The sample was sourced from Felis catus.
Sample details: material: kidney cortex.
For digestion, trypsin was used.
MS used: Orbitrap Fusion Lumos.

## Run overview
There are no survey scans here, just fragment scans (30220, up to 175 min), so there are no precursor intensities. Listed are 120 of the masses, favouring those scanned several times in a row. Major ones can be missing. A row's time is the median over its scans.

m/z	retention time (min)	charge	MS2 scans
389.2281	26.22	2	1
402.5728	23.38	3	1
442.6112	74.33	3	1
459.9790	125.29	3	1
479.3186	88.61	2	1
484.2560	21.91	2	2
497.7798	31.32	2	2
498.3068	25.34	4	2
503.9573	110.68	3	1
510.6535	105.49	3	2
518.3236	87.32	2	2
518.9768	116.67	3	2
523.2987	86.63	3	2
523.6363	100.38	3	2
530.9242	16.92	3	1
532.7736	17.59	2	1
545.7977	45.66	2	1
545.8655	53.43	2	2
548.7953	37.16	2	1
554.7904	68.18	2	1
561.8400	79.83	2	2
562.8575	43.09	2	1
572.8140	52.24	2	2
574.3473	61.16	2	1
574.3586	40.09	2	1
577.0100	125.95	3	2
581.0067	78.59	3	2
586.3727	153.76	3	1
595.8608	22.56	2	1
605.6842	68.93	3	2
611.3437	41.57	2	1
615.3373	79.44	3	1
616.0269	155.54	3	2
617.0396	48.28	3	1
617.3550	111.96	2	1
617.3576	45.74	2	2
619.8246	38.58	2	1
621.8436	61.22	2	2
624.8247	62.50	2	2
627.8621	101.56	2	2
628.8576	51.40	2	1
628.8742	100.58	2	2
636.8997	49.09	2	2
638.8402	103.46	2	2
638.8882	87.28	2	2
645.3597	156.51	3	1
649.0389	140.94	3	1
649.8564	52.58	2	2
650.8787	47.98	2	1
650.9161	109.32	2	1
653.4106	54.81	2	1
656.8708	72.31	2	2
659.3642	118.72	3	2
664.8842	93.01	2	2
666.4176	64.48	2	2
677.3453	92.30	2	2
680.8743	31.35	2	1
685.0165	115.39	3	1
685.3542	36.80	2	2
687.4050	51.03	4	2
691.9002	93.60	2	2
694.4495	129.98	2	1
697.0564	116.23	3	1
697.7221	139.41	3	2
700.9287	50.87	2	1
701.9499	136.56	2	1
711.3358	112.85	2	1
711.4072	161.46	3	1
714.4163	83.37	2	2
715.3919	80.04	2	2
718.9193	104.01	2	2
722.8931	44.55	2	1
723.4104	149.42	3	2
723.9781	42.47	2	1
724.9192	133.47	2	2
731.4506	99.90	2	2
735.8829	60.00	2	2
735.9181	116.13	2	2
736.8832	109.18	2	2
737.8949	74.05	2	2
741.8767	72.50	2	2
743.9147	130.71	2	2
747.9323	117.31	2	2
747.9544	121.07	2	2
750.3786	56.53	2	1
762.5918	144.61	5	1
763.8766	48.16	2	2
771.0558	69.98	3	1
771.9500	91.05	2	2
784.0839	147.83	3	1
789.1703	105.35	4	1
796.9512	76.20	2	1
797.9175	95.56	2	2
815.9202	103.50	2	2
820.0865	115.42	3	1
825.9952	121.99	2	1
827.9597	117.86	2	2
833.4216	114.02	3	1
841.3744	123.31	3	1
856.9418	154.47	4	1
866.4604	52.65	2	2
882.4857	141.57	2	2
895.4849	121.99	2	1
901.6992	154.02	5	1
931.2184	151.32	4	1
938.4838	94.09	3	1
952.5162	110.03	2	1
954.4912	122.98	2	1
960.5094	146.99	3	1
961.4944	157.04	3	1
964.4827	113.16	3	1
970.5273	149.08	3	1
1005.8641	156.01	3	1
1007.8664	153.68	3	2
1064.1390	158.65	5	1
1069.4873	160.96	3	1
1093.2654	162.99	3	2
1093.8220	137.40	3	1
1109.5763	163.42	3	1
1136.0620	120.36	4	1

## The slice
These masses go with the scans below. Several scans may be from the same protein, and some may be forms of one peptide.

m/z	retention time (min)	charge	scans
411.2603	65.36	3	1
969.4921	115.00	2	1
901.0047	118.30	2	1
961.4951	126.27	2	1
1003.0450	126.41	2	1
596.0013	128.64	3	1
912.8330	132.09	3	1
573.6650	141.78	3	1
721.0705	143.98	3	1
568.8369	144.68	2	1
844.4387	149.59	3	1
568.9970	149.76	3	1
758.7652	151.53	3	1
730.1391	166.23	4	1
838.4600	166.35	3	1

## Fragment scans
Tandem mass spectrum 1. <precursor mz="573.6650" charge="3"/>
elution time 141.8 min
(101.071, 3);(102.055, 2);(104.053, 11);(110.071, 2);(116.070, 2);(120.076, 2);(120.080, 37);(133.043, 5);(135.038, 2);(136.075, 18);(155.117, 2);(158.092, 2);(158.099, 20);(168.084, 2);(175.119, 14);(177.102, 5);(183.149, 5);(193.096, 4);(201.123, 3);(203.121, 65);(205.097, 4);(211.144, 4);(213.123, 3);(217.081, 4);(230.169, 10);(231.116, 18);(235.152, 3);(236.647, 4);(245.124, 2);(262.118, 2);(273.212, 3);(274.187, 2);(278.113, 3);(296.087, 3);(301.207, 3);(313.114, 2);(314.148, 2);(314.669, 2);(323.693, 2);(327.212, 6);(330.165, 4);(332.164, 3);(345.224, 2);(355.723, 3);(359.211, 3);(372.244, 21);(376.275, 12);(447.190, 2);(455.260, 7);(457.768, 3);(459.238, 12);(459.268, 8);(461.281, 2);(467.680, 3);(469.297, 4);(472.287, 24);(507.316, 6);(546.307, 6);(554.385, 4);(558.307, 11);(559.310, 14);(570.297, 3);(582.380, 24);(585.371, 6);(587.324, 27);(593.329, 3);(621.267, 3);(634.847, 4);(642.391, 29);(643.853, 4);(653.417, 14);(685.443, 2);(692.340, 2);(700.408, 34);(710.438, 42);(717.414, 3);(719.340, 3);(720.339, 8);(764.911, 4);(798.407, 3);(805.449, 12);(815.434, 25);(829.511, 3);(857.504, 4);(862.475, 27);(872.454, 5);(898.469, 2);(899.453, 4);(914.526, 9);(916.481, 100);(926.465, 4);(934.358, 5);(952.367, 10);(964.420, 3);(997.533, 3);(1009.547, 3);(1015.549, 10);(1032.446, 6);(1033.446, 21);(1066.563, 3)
Best hit: [+229.1629]-AAPLAGFGYGLPISR
Est. probability: 0.99
Close rivals: -
From: Protein-serine/threonine kinase (PDK3, A0ABI7YB08)
Assigned peaks: 175.12: y1 | 472.29: y4 | 236.65: y4²⁺ | 585.37: y5 | 642.39: y6 | 805.45: y7 | 862.48: y8 | 1009.55: y9 | 1066.56: y10 | 301.21: b1 | 372.24: b2 | 469.30: b3 | 582.38: b4 | 653.42: b5 | 710.44: b6 | 857.50: b7 | 914.53: b8 | 158.09: y1-NH3 | 245.12: y2-NH3 | 455.26: y4-NH3 | 273.21: a1 | 554.39: a4 | 829.51: a7 | 262.12: int GFG | 278.11: int GYG | 120.08: immonium F | 136.08: immonium Y | 230.17: cleaved tag

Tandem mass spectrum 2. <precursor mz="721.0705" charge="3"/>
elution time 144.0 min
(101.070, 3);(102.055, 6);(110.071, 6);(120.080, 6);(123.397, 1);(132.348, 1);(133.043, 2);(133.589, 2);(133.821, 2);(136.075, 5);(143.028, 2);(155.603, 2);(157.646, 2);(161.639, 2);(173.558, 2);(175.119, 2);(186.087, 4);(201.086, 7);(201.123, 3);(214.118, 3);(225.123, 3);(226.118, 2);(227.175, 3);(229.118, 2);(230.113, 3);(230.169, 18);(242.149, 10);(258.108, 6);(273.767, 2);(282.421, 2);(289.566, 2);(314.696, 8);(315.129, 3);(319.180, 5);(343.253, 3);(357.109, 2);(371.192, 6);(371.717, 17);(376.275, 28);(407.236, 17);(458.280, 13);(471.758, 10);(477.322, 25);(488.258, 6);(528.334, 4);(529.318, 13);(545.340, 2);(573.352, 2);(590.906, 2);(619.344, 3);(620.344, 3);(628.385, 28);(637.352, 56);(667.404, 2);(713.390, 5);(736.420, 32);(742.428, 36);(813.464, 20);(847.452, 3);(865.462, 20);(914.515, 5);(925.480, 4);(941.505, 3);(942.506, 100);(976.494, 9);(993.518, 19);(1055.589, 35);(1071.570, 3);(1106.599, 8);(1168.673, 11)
Best hit: [+229.1629]-IDAVNAEIIQEVC[+57.0215]TK[+229.1629]
Est. probability: 0.99
Close rivals: -
From: Mitochondrial-processing peptidase subunit beta (PMPCB, A0ABI7XW46)
Assigned peaks: 376.28: y1 | 477.32: y2 | 637.35: y3 | 319.18: y3²⁺ | 736.42: y4 | 865.46: y5 | 993.52: y6 | 1106.60: y7 | 343.25: b1 | 458.28: b2 | 529.32: b3 | 628.39: b4 | 742.43: b5 | 813.46: b6 | 942.51: b7 | 1055.59: b8 | 1168.67: b9 | 619.34: y3-H2O | 847.45: y5-H2O | 976.49: y6-NH3 | 488.26: y6-H2O²⁺ | 925.48: b7-NH3 | 914.52: a7 | 186.09: int NA | 201.09: int AE | 201.12: int EV-CO | 214.12: int VN | 227.18: int II | 229.12: int EV | 230.11: int QE-CO | 242.15: int IQ | 258.11: int QE | 315.13: int NAE | 371.19: int IQE | 101.07: immonium Q | 102.06: immonium E | 133.04: immonium C(cam) | 230.17: cleaved tag

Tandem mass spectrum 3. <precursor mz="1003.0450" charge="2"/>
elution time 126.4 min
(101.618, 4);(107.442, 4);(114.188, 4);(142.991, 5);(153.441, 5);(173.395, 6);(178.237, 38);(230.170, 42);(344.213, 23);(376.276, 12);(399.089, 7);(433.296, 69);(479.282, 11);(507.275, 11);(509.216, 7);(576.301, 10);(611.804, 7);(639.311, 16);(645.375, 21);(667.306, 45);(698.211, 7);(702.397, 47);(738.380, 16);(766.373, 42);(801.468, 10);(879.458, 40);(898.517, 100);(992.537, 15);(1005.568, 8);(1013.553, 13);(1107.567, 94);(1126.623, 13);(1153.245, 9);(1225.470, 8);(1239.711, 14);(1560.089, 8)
Best hit: [+229.1629]-NYC[+57.0215]VILDPVGPDGK[+229.1629]
Est. probability: 0.99
Close rivals: -
From: Major vault protein (MVP, A0ABI7ZBV4)
Assigned peaks: 376.28: y1 | 433.30: y2 | 645.38: y4 | 702.40: y5 | 801.47: y6 | 898.52: y7 | 1013.55: y8 | 1126.62: y9 | 1239.71: y10 | 344.21: b1 | 507.28: b2 | 667.31: b3 | 766.37: b4 | 879.46: b5 | 992.54: b6 | 1107.57: b7 | 479.28: a2 | 639.31: a3 | 738.38: a4 | 230.17: cleaved tag

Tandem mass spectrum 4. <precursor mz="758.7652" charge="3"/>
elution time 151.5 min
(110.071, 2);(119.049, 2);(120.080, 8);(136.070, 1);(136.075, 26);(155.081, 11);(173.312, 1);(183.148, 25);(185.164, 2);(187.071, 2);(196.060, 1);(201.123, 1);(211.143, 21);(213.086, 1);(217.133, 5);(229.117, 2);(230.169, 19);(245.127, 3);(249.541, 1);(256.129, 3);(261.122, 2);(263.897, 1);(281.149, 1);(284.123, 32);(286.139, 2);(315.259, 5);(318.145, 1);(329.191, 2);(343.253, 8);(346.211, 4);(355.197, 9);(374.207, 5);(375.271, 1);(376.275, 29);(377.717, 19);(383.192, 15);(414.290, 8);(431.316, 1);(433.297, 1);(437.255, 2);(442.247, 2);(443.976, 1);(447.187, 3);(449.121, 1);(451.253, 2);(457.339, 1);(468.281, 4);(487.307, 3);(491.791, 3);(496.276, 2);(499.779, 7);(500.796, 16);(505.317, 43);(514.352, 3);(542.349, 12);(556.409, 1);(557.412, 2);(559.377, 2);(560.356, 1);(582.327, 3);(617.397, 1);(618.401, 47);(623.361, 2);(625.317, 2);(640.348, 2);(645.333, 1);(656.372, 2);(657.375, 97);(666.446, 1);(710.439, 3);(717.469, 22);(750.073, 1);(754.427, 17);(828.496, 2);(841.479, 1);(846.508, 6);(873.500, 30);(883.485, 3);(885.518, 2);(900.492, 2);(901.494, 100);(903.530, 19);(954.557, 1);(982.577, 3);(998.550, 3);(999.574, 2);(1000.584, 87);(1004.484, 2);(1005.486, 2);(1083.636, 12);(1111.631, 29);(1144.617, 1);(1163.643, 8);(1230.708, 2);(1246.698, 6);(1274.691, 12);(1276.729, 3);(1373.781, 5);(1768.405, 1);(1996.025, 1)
Best hit: [+229.1629]-LAQDPFPLYPGEVLEK[+229.1629]
Est. probability: 0.99
Close rivals: -
From: Major vault protein (MVP, A0ABI7ZBV4)
Assigned peaks: 376.28: y1 | 505.32: y2 | 618.40: y3 | 717.47: y4 | 846.51: y5 | 903.53: y6 | 1000.58: y7 | 500.80: y7²⁺ | 1163.64: y8 | 582.33: y8²⁺ | 1276.73: y9 | 1373.78: y10 | 343.25: b1 | 414.29: b2 | 542.35: b3 | 657.38: b4 | 754.43: b5 | 901.49: b6 | 998.55: b7 | 1111.63: b8 | 1274.69: b9 | 487.31: y2-H2O | 828.50: y5-H2O | 885.52: y6-H2O | 982.58: y7-H2O | 491.79: y7-H2O²⁺ | 640.35: b4-NH3 | 883.49: b6-H2O | 315.26: a1 | 514.35: a3 | 873.50: a6 | 1083.64: a8 | 1246.70: a9 | 155.08: int PG | 183.15: int PL-CO | 187.07: int GE | 201.12: int EV-CO | 211.14: int PL | 213.09: int DP | 217.13: int PF-CO | 229.12: int EV | 245.13: int PF | 261.12: int YP | 284.12: int PGE | 286.14: int GEV | 318.15: int YPG | 374.21: int PLY | 383.19: int PGEV | 447.19: int YPGE | 496.28: int PGEVL | 625.32: int PGEVLE | 120.08: immonium F | 136.08: immonium Y | 230.17: cleaved tag

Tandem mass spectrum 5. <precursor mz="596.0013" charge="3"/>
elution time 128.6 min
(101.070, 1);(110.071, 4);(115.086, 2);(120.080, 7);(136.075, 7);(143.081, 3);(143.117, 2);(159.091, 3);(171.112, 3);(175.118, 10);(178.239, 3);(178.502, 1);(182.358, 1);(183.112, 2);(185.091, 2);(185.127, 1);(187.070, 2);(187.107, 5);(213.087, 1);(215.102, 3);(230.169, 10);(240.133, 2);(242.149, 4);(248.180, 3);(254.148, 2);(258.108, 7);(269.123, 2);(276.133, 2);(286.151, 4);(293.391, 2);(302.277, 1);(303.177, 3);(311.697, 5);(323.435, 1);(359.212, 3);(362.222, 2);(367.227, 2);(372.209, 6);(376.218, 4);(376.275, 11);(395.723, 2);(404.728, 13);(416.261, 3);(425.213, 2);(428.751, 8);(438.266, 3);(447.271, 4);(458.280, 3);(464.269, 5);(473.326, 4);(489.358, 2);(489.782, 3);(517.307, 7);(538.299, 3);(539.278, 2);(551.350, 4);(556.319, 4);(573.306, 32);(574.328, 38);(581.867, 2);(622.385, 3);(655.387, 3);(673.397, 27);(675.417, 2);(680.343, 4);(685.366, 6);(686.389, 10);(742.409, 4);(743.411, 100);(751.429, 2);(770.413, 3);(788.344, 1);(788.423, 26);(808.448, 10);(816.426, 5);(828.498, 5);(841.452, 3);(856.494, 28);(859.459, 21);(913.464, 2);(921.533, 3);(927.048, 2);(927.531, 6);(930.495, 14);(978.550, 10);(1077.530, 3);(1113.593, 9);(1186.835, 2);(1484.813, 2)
Best hit: [+229.1629]-EVDIGLAADVGTLQR
Est. probability: 0.99
Close rivals: -
From: Enoyl-CoA hydratase 1 (ECH1, A0ABI8AAK7)
Assigned peaks: 175.12: y1 | 303.18: y2 | 416.26: y3 | 517.31: y4 | 574.33: y5 | 673.40: y6 | 788.42: y7 | 859.46: y8 | 930.50: y9 | 359.21: b1 | 458.28: b2 | 573.31: b3 | 686.39: b4 | 743.41: b5 | 856.49: b6 | 927.53: b7 | 1113.59: b9 | 286.15: y2-NH3 | 556.32: y5-H2O | 655.39: y6-H2O | 770.41: y7-H2O | 841.45: y8-H2O | 913.46: y9-NH3 | 828.50: a6 | 115.09: int AA-CO | 143.08: int AA | 143.12: int IG-CO | 171.11: int IG | 185.13: int LA | 187.07: int AD | 187.11: int VD-CO | 215.10: int VD | 242.15: int LQ | 258.11: int AAD | 101.07: immonium Q | 230.17: cleaved tag

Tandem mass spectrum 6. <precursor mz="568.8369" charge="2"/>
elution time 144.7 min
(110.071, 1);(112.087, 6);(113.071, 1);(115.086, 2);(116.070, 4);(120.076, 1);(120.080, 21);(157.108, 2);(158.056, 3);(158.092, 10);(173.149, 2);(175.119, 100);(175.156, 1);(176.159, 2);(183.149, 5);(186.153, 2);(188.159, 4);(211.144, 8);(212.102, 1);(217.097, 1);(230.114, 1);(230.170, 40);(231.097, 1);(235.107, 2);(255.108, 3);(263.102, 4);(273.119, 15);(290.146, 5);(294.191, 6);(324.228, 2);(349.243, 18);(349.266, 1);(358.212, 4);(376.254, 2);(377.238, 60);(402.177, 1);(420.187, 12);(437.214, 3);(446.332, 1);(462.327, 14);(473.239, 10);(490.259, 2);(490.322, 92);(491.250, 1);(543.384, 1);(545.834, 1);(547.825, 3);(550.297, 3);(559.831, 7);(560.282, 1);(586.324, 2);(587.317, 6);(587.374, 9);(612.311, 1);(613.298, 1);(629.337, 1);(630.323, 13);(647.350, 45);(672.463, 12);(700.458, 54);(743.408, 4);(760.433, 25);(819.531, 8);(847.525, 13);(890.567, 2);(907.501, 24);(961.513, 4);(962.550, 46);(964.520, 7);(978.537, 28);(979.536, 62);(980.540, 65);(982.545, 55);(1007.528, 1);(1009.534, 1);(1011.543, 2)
Best hit: [+229.1629]-FLPLFDR
Est. probability: 0.99
Close rivals: -
From: 10 kDa heat shock protein, mitochondrial (A0ABI7YC17)
Assigned peaks: 175.12: y1 | 290.15: y2 | 437.21: y3 | 550.30: y4 | 647.35: y5 | 760.43: y6 | 377.24: b1 | 490.32: b2 | 587.37: b3 | 700.46: b4 | 847.53: b5 | 962.55: b6 | 157.11: y1-H2O | 158.09: y1-NH3 | 273.12: y2-NH3 | 420.19: y3-NH3 | 629.34: y5-H2O | 630.32: y5-NH3 | 743.41: y6-NH3 | 349.24: a1 | 462.33: a2 | 672.46: a4 | 819.53: a5 | 559.83: parent-H2O²⁺ | 183.15: int LP-CO | 211.14: int LP | 235.11: int FD-CO | 263.10: int FD | 324.23: int LPL | 358.21: int PLF | 473.24: int PLFD | 112.09: immonium R-NH3 | 120.08: immonium F | 230.17: cleaved tag

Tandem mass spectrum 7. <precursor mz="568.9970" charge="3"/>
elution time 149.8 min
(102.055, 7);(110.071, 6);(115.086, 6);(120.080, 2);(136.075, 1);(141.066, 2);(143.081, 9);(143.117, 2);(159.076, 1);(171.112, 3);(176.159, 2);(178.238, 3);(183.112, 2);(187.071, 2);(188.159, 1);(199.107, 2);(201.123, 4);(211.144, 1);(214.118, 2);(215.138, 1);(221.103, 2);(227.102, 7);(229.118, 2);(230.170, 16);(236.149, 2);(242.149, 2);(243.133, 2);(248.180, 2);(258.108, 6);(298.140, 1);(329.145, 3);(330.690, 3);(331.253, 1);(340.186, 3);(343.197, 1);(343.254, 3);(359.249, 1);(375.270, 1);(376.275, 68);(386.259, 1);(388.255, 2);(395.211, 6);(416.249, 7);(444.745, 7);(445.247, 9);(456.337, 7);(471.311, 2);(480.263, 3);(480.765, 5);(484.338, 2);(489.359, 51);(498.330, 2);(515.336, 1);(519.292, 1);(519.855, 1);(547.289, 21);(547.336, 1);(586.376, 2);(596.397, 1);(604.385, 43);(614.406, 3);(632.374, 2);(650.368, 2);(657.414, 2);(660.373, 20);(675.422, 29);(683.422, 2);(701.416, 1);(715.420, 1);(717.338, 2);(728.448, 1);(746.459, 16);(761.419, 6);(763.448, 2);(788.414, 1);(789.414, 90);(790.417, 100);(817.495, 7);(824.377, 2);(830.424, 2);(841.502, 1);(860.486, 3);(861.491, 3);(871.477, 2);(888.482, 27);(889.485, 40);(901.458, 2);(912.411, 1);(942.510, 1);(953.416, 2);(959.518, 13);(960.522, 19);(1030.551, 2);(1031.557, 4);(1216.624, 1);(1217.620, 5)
Best hit: no reliable match

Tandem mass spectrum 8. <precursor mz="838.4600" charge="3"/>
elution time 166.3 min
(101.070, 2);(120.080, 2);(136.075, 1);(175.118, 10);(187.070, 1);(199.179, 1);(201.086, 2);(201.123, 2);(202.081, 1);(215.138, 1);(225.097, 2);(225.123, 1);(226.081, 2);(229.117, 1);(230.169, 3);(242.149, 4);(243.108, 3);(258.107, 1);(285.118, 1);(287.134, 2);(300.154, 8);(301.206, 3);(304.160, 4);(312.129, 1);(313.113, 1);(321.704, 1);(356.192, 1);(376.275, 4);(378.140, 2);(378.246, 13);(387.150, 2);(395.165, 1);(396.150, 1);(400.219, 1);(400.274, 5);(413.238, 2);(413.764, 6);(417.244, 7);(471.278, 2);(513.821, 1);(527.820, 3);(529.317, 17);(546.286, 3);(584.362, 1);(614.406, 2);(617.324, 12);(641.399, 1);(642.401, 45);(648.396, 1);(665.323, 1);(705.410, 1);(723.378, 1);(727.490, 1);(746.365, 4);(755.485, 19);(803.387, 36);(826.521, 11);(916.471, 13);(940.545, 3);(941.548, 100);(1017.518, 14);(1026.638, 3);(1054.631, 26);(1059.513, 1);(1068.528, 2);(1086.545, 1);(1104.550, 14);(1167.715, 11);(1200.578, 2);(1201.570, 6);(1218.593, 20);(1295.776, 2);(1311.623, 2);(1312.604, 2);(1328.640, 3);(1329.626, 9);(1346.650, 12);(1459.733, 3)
Best hit: [+229.1629]-AVEILADIIQNSTLGEAEIER
Est. probability: 0.99
Close rivals: -
From: Mitochondrial-processing peptidase subunit beta (PMPCB, A0ABI7XW46)
Assigned peaks: 175.12: y1 | 304.16: y2 | 417.24: y3 | 546.29: y4 | 617.32: y5 | 746.37: y6 | 803.39: y7 | 916.47: y8 | 1017.52: y9 | 1104.55: y10 | 1218.59: y11 | 1346.65: y12 | 1459.73: y13 | 301.21: b1 | 400.27: b2 | 529.32: b3 | 642.40: b4 | 755.49: b5 | 826.52: b6 | 941.55: b7 | 1054.63: b8 | 1167.72: b9 | 1295.78: b10 | 287.13: y2-NH3 | 400.22: y3-NH3 | 1086.55: y10-H2O | 1200.58: y11-H2O | 1201.57: y11-NH3 | 1328.64: y12-H2O | 1329.63: y12-NH3 | 614.41: a4 | 727.49: a5 | 1026.64: a8 | 187.07: int AD | 201.09: int EA | 201.12: int VE-CO | 202.08: int NS | 215.14: int TL | 229.12: int VE | 242.15: int IQ | 243.11: int QN | 258.11: int GEA | 300.15: int LAD | 356.19: int IQN | 387.15: int GEAE | 413.24: int ILAD | 101.07: immonium Q | 230.17: cleaved tag

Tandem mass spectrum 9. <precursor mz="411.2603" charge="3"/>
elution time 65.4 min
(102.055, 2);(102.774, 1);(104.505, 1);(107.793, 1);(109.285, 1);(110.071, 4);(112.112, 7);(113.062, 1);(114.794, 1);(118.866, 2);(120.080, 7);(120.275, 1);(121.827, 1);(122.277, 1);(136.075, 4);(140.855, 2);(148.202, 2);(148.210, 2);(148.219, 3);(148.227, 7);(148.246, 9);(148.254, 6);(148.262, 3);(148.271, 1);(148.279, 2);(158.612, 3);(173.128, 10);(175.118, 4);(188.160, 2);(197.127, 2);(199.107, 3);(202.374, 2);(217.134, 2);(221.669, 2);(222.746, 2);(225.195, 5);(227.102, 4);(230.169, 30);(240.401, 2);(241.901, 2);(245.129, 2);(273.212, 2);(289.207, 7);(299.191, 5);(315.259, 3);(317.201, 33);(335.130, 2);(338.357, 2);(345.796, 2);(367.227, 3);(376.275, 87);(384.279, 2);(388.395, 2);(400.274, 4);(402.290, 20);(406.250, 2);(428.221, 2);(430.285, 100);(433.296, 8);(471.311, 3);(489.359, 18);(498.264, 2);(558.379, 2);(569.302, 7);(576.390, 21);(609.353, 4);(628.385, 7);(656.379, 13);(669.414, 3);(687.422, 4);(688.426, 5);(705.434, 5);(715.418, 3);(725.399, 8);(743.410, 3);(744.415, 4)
Best hit: [+229.1629]-SLPESLK[+229.1629]
Est. probability: 0.98
Close rivals: -
From: Glycine N-acyltransferase-like protein (GLYAT, A0ABI7YFY7)
Assigned peaks: 376.28: y1 | 489.36: y2 | 576.39: y3 | 705.43: y4 | 317.20: b1 | 430.29: b2 | 656.38: b4 | 743.41: b5 | 558.38: y3-H2O | 687.42: y4-H2O | 725.40: b5-H2O | 289.21: a1 | 402.29: a2 | 628.39: a4 | 715.42: a5 | 199.11: int PE-CO | 227.10: int PE | 102.06: immonium E | 230.17: cleaved tag

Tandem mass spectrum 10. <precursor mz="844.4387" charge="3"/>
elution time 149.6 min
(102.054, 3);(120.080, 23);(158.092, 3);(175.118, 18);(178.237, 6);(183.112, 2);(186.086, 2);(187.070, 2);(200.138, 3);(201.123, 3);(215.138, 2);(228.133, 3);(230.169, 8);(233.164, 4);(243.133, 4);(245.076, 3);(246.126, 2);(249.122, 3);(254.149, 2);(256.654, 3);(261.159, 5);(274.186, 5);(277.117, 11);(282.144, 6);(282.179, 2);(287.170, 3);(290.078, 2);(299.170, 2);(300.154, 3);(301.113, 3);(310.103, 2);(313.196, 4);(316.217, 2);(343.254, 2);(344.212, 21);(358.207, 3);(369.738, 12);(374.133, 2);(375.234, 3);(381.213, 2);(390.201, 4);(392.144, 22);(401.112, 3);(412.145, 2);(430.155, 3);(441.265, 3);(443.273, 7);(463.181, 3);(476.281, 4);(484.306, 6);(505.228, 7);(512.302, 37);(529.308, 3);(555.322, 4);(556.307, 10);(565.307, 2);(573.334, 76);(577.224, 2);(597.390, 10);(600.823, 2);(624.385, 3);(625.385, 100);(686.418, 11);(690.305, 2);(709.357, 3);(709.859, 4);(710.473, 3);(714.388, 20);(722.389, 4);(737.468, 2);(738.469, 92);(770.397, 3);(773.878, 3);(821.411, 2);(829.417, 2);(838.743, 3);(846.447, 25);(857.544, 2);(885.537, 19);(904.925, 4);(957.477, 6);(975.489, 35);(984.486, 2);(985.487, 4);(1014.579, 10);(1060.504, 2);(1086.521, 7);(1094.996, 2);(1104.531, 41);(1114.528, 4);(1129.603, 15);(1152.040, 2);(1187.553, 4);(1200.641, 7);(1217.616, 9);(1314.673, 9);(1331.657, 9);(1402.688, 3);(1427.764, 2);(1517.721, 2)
Best hit: [+229.1629]-NPAIIFEDANLEEC[+57.0215]IPTTVR
Est. probability: 0.99
Close rivals: -
From: Aldehyde dehydrogenase domain-containing protein (ALDH8A1, A0ABI7X8L8)
Assigned peaks: 175.12: y1 | 274.19: y2 | 375.23: y3 | 476.28: y4 | 573.33: y5 | 287.17: y5²⁺ | 686.42: y6 | 846.45: y7 | 975.49: y8 | 1104.53: y9 | 1217.62: y10 | 1331.66: y11 | 1402.69: y12 | 1517.72: y13 | 344.21: b1 | 441.27: b2 | 512.30: b3 | 625.39: b4 | 738.47: b5 | 885.54: b6 | 1014.58: b7 | 1129.60: b8 | 1200.64: b9 | 1314.67: b10 | 1427.76: b11 | 158.09: y1-NH3 | 358.21: y3-NH3 | 555.32: y5-H2O | 556.31: y5-NH3 | 829.42: y7-NH3 | 957.48: y8-H2O | 1086.52: y9-H2O | 316.22: a1 | 484.31: a3 | 597.39: a4 | 710.47: a5 | 857.54: a6 | 183.11: int TV-H2O | 186.09: int AN | 187.07: int DA | 200.14: int NL-CO | 201.12: int TV | 215.14: int LE-CO | 228.13: int NL | 233.16: int IF-CO | 243.13: int LE | 245.08: int ED | 249.12: int FE-CO | 261.16: int IF | 277.12: int FE | 282.14: int PTT-H2O | 282.18: int PAI | 290.08: int EC[+57.0215] | 299.17: int ANL | 300.15: int PTT | 301.11: int DAN | 374.13: int FED-H2O | 390.20: int IFE | 392.14: int FED | 430.16: int EDAN | 463.18: int FEDA | 505.23: int IFED | 102.05: immonium E | 120.08: immonium F | 230.17: cleaved tag

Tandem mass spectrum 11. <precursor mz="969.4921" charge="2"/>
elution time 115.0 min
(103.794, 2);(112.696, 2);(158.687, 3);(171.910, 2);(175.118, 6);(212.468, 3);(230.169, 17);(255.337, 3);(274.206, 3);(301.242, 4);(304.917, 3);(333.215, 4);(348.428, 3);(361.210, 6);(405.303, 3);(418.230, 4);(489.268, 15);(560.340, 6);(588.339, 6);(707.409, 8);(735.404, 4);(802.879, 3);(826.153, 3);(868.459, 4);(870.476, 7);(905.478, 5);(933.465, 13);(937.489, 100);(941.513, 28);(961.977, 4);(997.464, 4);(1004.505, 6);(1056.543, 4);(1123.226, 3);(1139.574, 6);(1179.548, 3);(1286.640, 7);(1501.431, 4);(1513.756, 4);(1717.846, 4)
Best hit: [+229.1629]-MGAVFM[+15.9949]DAPVSGGVGAAR
Est. probability: 0.99
Close rivals: -
From: 3-hydroxyisobutyrate dehydrogenase (HIBADH, A0ABI7XB76)
Assigned peaks: 175.12: y1 | 870.48: y10 | 941.51: y11 | 1056.54: y12 | 361.21: b1 | 418.23: b2 | 489.27: b3 | 588.34: b4 | 735.40: b5 | 997.46: b7 | 1139.57: y13-CH4SO | 1286.64: y14-CH4SO | 933.47: b7-CH4SO | 1004.51: b8-CH4SO | 333.22: a1 | 560.34: a4 | 707.41: a5 | 937.49: parent-CH4SO²⁺ | 230.17: cleaved tag

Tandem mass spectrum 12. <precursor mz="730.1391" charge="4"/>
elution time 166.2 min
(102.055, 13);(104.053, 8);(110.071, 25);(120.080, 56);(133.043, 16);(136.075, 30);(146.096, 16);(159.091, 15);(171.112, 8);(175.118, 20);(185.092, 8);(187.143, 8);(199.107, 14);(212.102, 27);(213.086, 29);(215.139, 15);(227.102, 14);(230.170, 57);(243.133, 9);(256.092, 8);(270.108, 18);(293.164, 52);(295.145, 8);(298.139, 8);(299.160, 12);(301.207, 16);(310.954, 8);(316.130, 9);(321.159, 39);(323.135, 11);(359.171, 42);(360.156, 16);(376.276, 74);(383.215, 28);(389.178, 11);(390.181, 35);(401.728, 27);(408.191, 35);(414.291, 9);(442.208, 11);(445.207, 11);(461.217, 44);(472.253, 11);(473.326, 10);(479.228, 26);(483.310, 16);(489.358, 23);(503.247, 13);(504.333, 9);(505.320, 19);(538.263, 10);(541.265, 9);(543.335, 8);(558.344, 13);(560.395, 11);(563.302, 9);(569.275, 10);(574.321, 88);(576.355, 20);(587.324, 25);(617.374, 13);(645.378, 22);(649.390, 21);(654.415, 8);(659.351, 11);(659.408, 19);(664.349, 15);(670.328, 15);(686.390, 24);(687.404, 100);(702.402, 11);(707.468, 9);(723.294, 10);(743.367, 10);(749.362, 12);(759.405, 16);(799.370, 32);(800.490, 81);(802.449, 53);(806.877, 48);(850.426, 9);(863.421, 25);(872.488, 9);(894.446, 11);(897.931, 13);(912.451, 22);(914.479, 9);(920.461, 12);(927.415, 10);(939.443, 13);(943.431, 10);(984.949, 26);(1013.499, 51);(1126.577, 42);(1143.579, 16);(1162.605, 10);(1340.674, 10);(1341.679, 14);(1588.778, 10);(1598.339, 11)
Best hit: [+229.1629]-ALC[+57.0215]LLLGPDFFTDVITIETADHAR
Est. probability: 0.99
Close rivals: -
From: Major vault protein (MVP, A0ABI7ZBV4)
Assigned peaks: 175.12: y1 | 383.22: y3 | 569.28: y5 | 670.33: y6 | 799.37: y7 | 912.45: y8 | 1013.50: y9 | 1126.58: y10 | 1340.67: y12 | 301.21: b1 | 414.29: b2 | 574.32: b3 | 687.40: b4 | 800.49: b5 | 894.45: y8-H2O | 659.41: a4 | 270.11: int GPD | 360.16: int PDF | 723.29: int PDFFTD | 102.06: immonium E | 110.07: immonium H | 120.08: immonium F | 133.04: immonium C(cam) | 230.17: cleaved tag | 1341.68: y12 isotope

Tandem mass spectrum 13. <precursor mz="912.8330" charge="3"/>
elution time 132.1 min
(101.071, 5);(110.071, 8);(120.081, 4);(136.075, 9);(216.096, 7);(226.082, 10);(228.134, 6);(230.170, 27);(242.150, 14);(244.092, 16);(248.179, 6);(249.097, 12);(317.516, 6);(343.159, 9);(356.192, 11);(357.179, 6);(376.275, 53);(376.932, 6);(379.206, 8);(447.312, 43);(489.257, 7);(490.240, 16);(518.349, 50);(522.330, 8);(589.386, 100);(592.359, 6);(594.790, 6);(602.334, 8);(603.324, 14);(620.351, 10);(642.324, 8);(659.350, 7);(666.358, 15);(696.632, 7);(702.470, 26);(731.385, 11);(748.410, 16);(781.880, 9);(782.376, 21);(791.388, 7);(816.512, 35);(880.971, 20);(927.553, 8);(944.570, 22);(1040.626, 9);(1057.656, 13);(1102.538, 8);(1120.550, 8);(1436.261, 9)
Best hit: QHLQIQSSQSSLNEVIQNIAAAK[+229.1629]
Est. probability: 0.99
Close rivals: -
From: Glycine N-acyltransferase-like protein (GLYAT, A0ABI7YFY7)
Assigned peaks: 376.28: y1 | 447.31: y2 | 518.35: y3 | 589.39: y4 | 702.47: y5 | 816.51: y6 | 944.57: y7 | 1057.66: y8 | 379.21: b3 | 620.35: b5 | 748.41: b6 | 927.55: y7-NH3 | 1040.63: y8-NH3 | 249.10: b2-NH3 | 489.26: b4-H2O | 490.24: b4-NH3 | 602.33: b5-H2O | 603.32: b5-NH3 | 731.39: b6-NH3 | 781.88: b14-H2O²⁺ | 782.38: b14-NH3²⁺ | 101.07: a1 | 592.36: a5 | 216.10: int QS | 226.08: int NE-H2O | 228.13: int LN | 242.15: int LQ | 244.09: int NE | 343.16: int NEV | 356.19: int IQN | 357.18: int LNE | 110.07: immonium H | 230.17: cleaved tag

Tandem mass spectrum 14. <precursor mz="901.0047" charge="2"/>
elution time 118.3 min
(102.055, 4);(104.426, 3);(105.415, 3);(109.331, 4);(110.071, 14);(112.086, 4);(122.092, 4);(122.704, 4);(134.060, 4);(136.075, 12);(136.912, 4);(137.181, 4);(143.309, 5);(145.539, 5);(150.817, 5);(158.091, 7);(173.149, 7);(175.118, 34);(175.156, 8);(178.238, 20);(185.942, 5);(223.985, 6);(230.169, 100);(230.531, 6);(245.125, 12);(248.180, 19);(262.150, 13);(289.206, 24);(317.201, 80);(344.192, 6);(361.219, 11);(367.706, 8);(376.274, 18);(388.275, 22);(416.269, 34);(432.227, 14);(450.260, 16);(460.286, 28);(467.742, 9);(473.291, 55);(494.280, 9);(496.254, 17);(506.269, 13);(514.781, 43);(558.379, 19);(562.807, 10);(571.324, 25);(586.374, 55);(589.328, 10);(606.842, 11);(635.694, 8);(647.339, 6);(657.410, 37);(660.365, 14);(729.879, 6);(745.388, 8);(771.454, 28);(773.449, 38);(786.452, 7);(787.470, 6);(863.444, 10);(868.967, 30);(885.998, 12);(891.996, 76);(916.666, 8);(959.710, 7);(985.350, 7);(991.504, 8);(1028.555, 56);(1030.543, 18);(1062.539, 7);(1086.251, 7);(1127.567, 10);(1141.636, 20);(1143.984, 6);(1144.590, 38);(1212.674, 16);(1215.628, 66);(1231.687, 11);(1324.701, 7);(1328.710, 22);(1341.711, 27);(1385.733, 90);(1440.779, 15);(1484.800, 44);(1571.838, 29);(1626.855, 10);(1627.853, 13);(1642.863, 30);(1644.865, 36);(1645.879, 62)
Best hit: [+229.1629]-SVGLANQELAEVVSR
Est. probability: 0.99
Close rivals: -
From: Arginase (ARG2, A0ABI7YR48)
Assigned peaks: 175.12: y1 | 262.15: y2 | 361.22: y3 | 460.29: y4 | 589.33: y5 | 660.37: y6 | 773.45: y7 | 1030.54: y9 | 1144.59: y10 | 1215.63: y11 | 1328.71: y12 | 1385.73: y13 | 1484.80: y14 | 317.20: b1 | 416.27: b2 | 473.29: b3 | 586.37: b4 | 657.41: b5 | 771.45: b6 | 1028.56: b8 | 1141.64: b9 | 1212.67: b10 | 1341.71: b11 | 1440.78: b12 | 158.09: y1-NH3 | 245.13: y2-NH3 | 344.19: y3-NH3 | 571.32: y5-H2O | 1127.57: y10-NH3 | 1324.70: b11-NH3 | 289.21: a1 | 388.28: a2 | 558.38: a4 | 892.00: parent-H2O²⁺ | 102.06: immonium E | 112.09: immonium R-NH3 | 230.17: cleaved tag

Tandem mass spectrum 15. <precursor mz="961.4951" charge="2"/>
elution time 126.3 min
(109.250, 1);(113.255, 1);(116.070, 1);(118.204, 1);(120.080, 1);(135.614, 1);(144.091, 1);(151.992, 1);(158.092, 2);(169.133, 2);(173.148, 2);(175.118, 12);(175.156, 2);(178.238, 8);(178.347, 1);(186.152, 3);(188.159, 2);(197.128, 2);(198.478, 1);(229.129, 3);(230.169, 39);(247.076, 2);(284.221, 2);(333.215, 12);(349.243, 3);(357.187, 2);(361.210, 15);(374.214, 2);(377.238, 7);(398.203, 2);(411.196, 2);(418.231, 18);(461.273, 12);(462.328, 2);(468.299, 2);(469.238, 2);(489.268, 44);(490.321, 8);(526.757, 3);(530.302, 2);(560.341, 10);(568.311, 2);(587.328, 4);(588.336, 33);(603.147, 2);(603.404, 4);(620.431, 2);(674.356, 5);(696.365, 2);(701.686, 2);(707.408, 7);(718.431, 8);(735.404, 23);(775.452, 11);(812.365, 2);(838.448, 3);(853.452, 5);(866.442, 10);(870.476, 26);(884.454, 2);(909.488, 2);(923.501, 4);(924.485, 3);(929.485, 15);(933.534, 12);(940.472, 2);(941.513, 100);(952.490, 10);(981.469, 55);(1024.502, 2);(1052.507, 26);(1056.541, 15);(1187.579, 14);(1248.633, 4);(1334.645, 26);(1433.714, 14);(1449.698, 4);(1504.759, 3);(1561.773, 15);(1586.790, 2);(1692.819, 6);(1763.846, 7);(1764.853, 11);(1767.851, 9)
Against scan 11, the neutral mass is about 15.99 Da lighter. Recurring here: that scan's b2, b3, b4, b5, y1, y10, y11 and y12. Moved by the same mass: scan 11's b7 to 981.47.
Best hit: [+229.1629]-MGAVFMDAPVSGGVGAAR
Est. probability: 0.99
Close rivals: -
From: 3-hydroxyisobutyrate dehydrogenase (HIBADH, A0ABI7XB76)
Assigned peaks: 175.12: y1 | 374.21: y4 | 530.30: y6 | 587.33: y7 | 674.36: y8 | 870.48: y10 | 941.51: y11 | 1056.54: y12 | 1187.58: y13 | 1334.65: y14 | 1433.71: y15 | 1504.76: y16 | 1561.77: y17 | 361.21: b1 | 418.23: b2 | 489.27: b3 | 588.34: b4 | 735.40: b5 | 866.44: b6 | 981.47: b7 | 1052.51: b8 | 1248.63: b10 | 1449.70: b13 | 158.09: y1-NH3 | 229.13: y2-NH3 | 357.19: y4-NH3 | 853.45: y10-NH3 | 923.50: y11-H2O | 924.49: y11-NH3 | 333.22: a1 | 461.27: a3 | 560.34: a4 | 707.41: a5 | 838.45: a6 | 952.49: parent-H2O²⁺ | 169.13: int PV-CO | 197.13: int PV | 247.08: int MD | 398.20: int PVSGG | 120.08: immonium F | 230.17: cleaved tag

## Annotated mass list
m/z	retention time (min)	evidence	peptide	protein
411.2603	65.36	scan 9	[+229.1629]-SLPESLK[+229.1629]	GLYAT
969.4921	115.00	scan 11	[+229.1629]-MGAVFM[+15.9949]DAPVSGGVGAAR	HIBADH
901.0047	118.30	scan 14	[+229.1629]-SVGLANQELAEVVSR	ARG2
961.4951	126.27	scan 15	[+229.1629]-MGAVFMDAPVSGGVGAAR	HIBADH
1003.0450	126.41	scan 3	[+229.1629]-NYC[+57.0215]VILDPVGPDGK[+229.1629]	MVP
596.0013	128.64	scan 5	[+229.1629]-EVDIGLAADVGTLQR	ECH1
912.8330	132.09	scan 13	QHLQIQSSQSSLNEVIQNIAAAK[+229.1629]	GLYAT
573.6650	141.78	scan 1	[+229.1629]-AAPLAGFGYGLPISR	PDK3
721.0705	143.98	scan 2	[+229.1629]-IDAVNAEIIQEVC[+57.0215]TK[+229.1629]	PMPCB
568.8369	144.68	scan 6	[+229.1629]-FLPLFDR	10 kDa heat shock protein, mitochondrial (A0ABI7YC17)
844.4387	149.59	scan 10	[+229.1629]-NPAIIFEDANLEEC[+57.0215]IPTTVR	ALDH8A1
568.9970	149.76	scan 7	unknown	-
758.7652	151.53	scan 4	[+229.1629]-LAQDPFPLYPGEVLEK[+229.1629]	MVP
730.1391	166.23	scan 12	[+229.1629]-ALC[+57.0215]LLLGPDFFTDVITIETADHAR	MVP
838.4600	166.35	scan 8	[+229.1629]-AVEILADIIQNSTLGEAEIER	PMPCB

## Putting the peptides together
- Scans 2 and 8: 2 peptides of Mitochondrial-processing peptidase subunit beta (PMPCB, A0ABI7XW46). These scans cover residues 153-173 and 442-456 of its 489 residues.
- Scans 3, 4 and 12: 3 peptides of Major vault protein (MVP, A0ABI7ZBV4). These scans cover residues 92-107, 280-293 and 513-536 of its 890 residues.
- Scans 9 and 13: 2 peptides of Glycine N-acyltransferase-like protein (GLYAT, A0ABI7YFY7). These scans cover residues 20-26 and 99-121 of its 295 residues.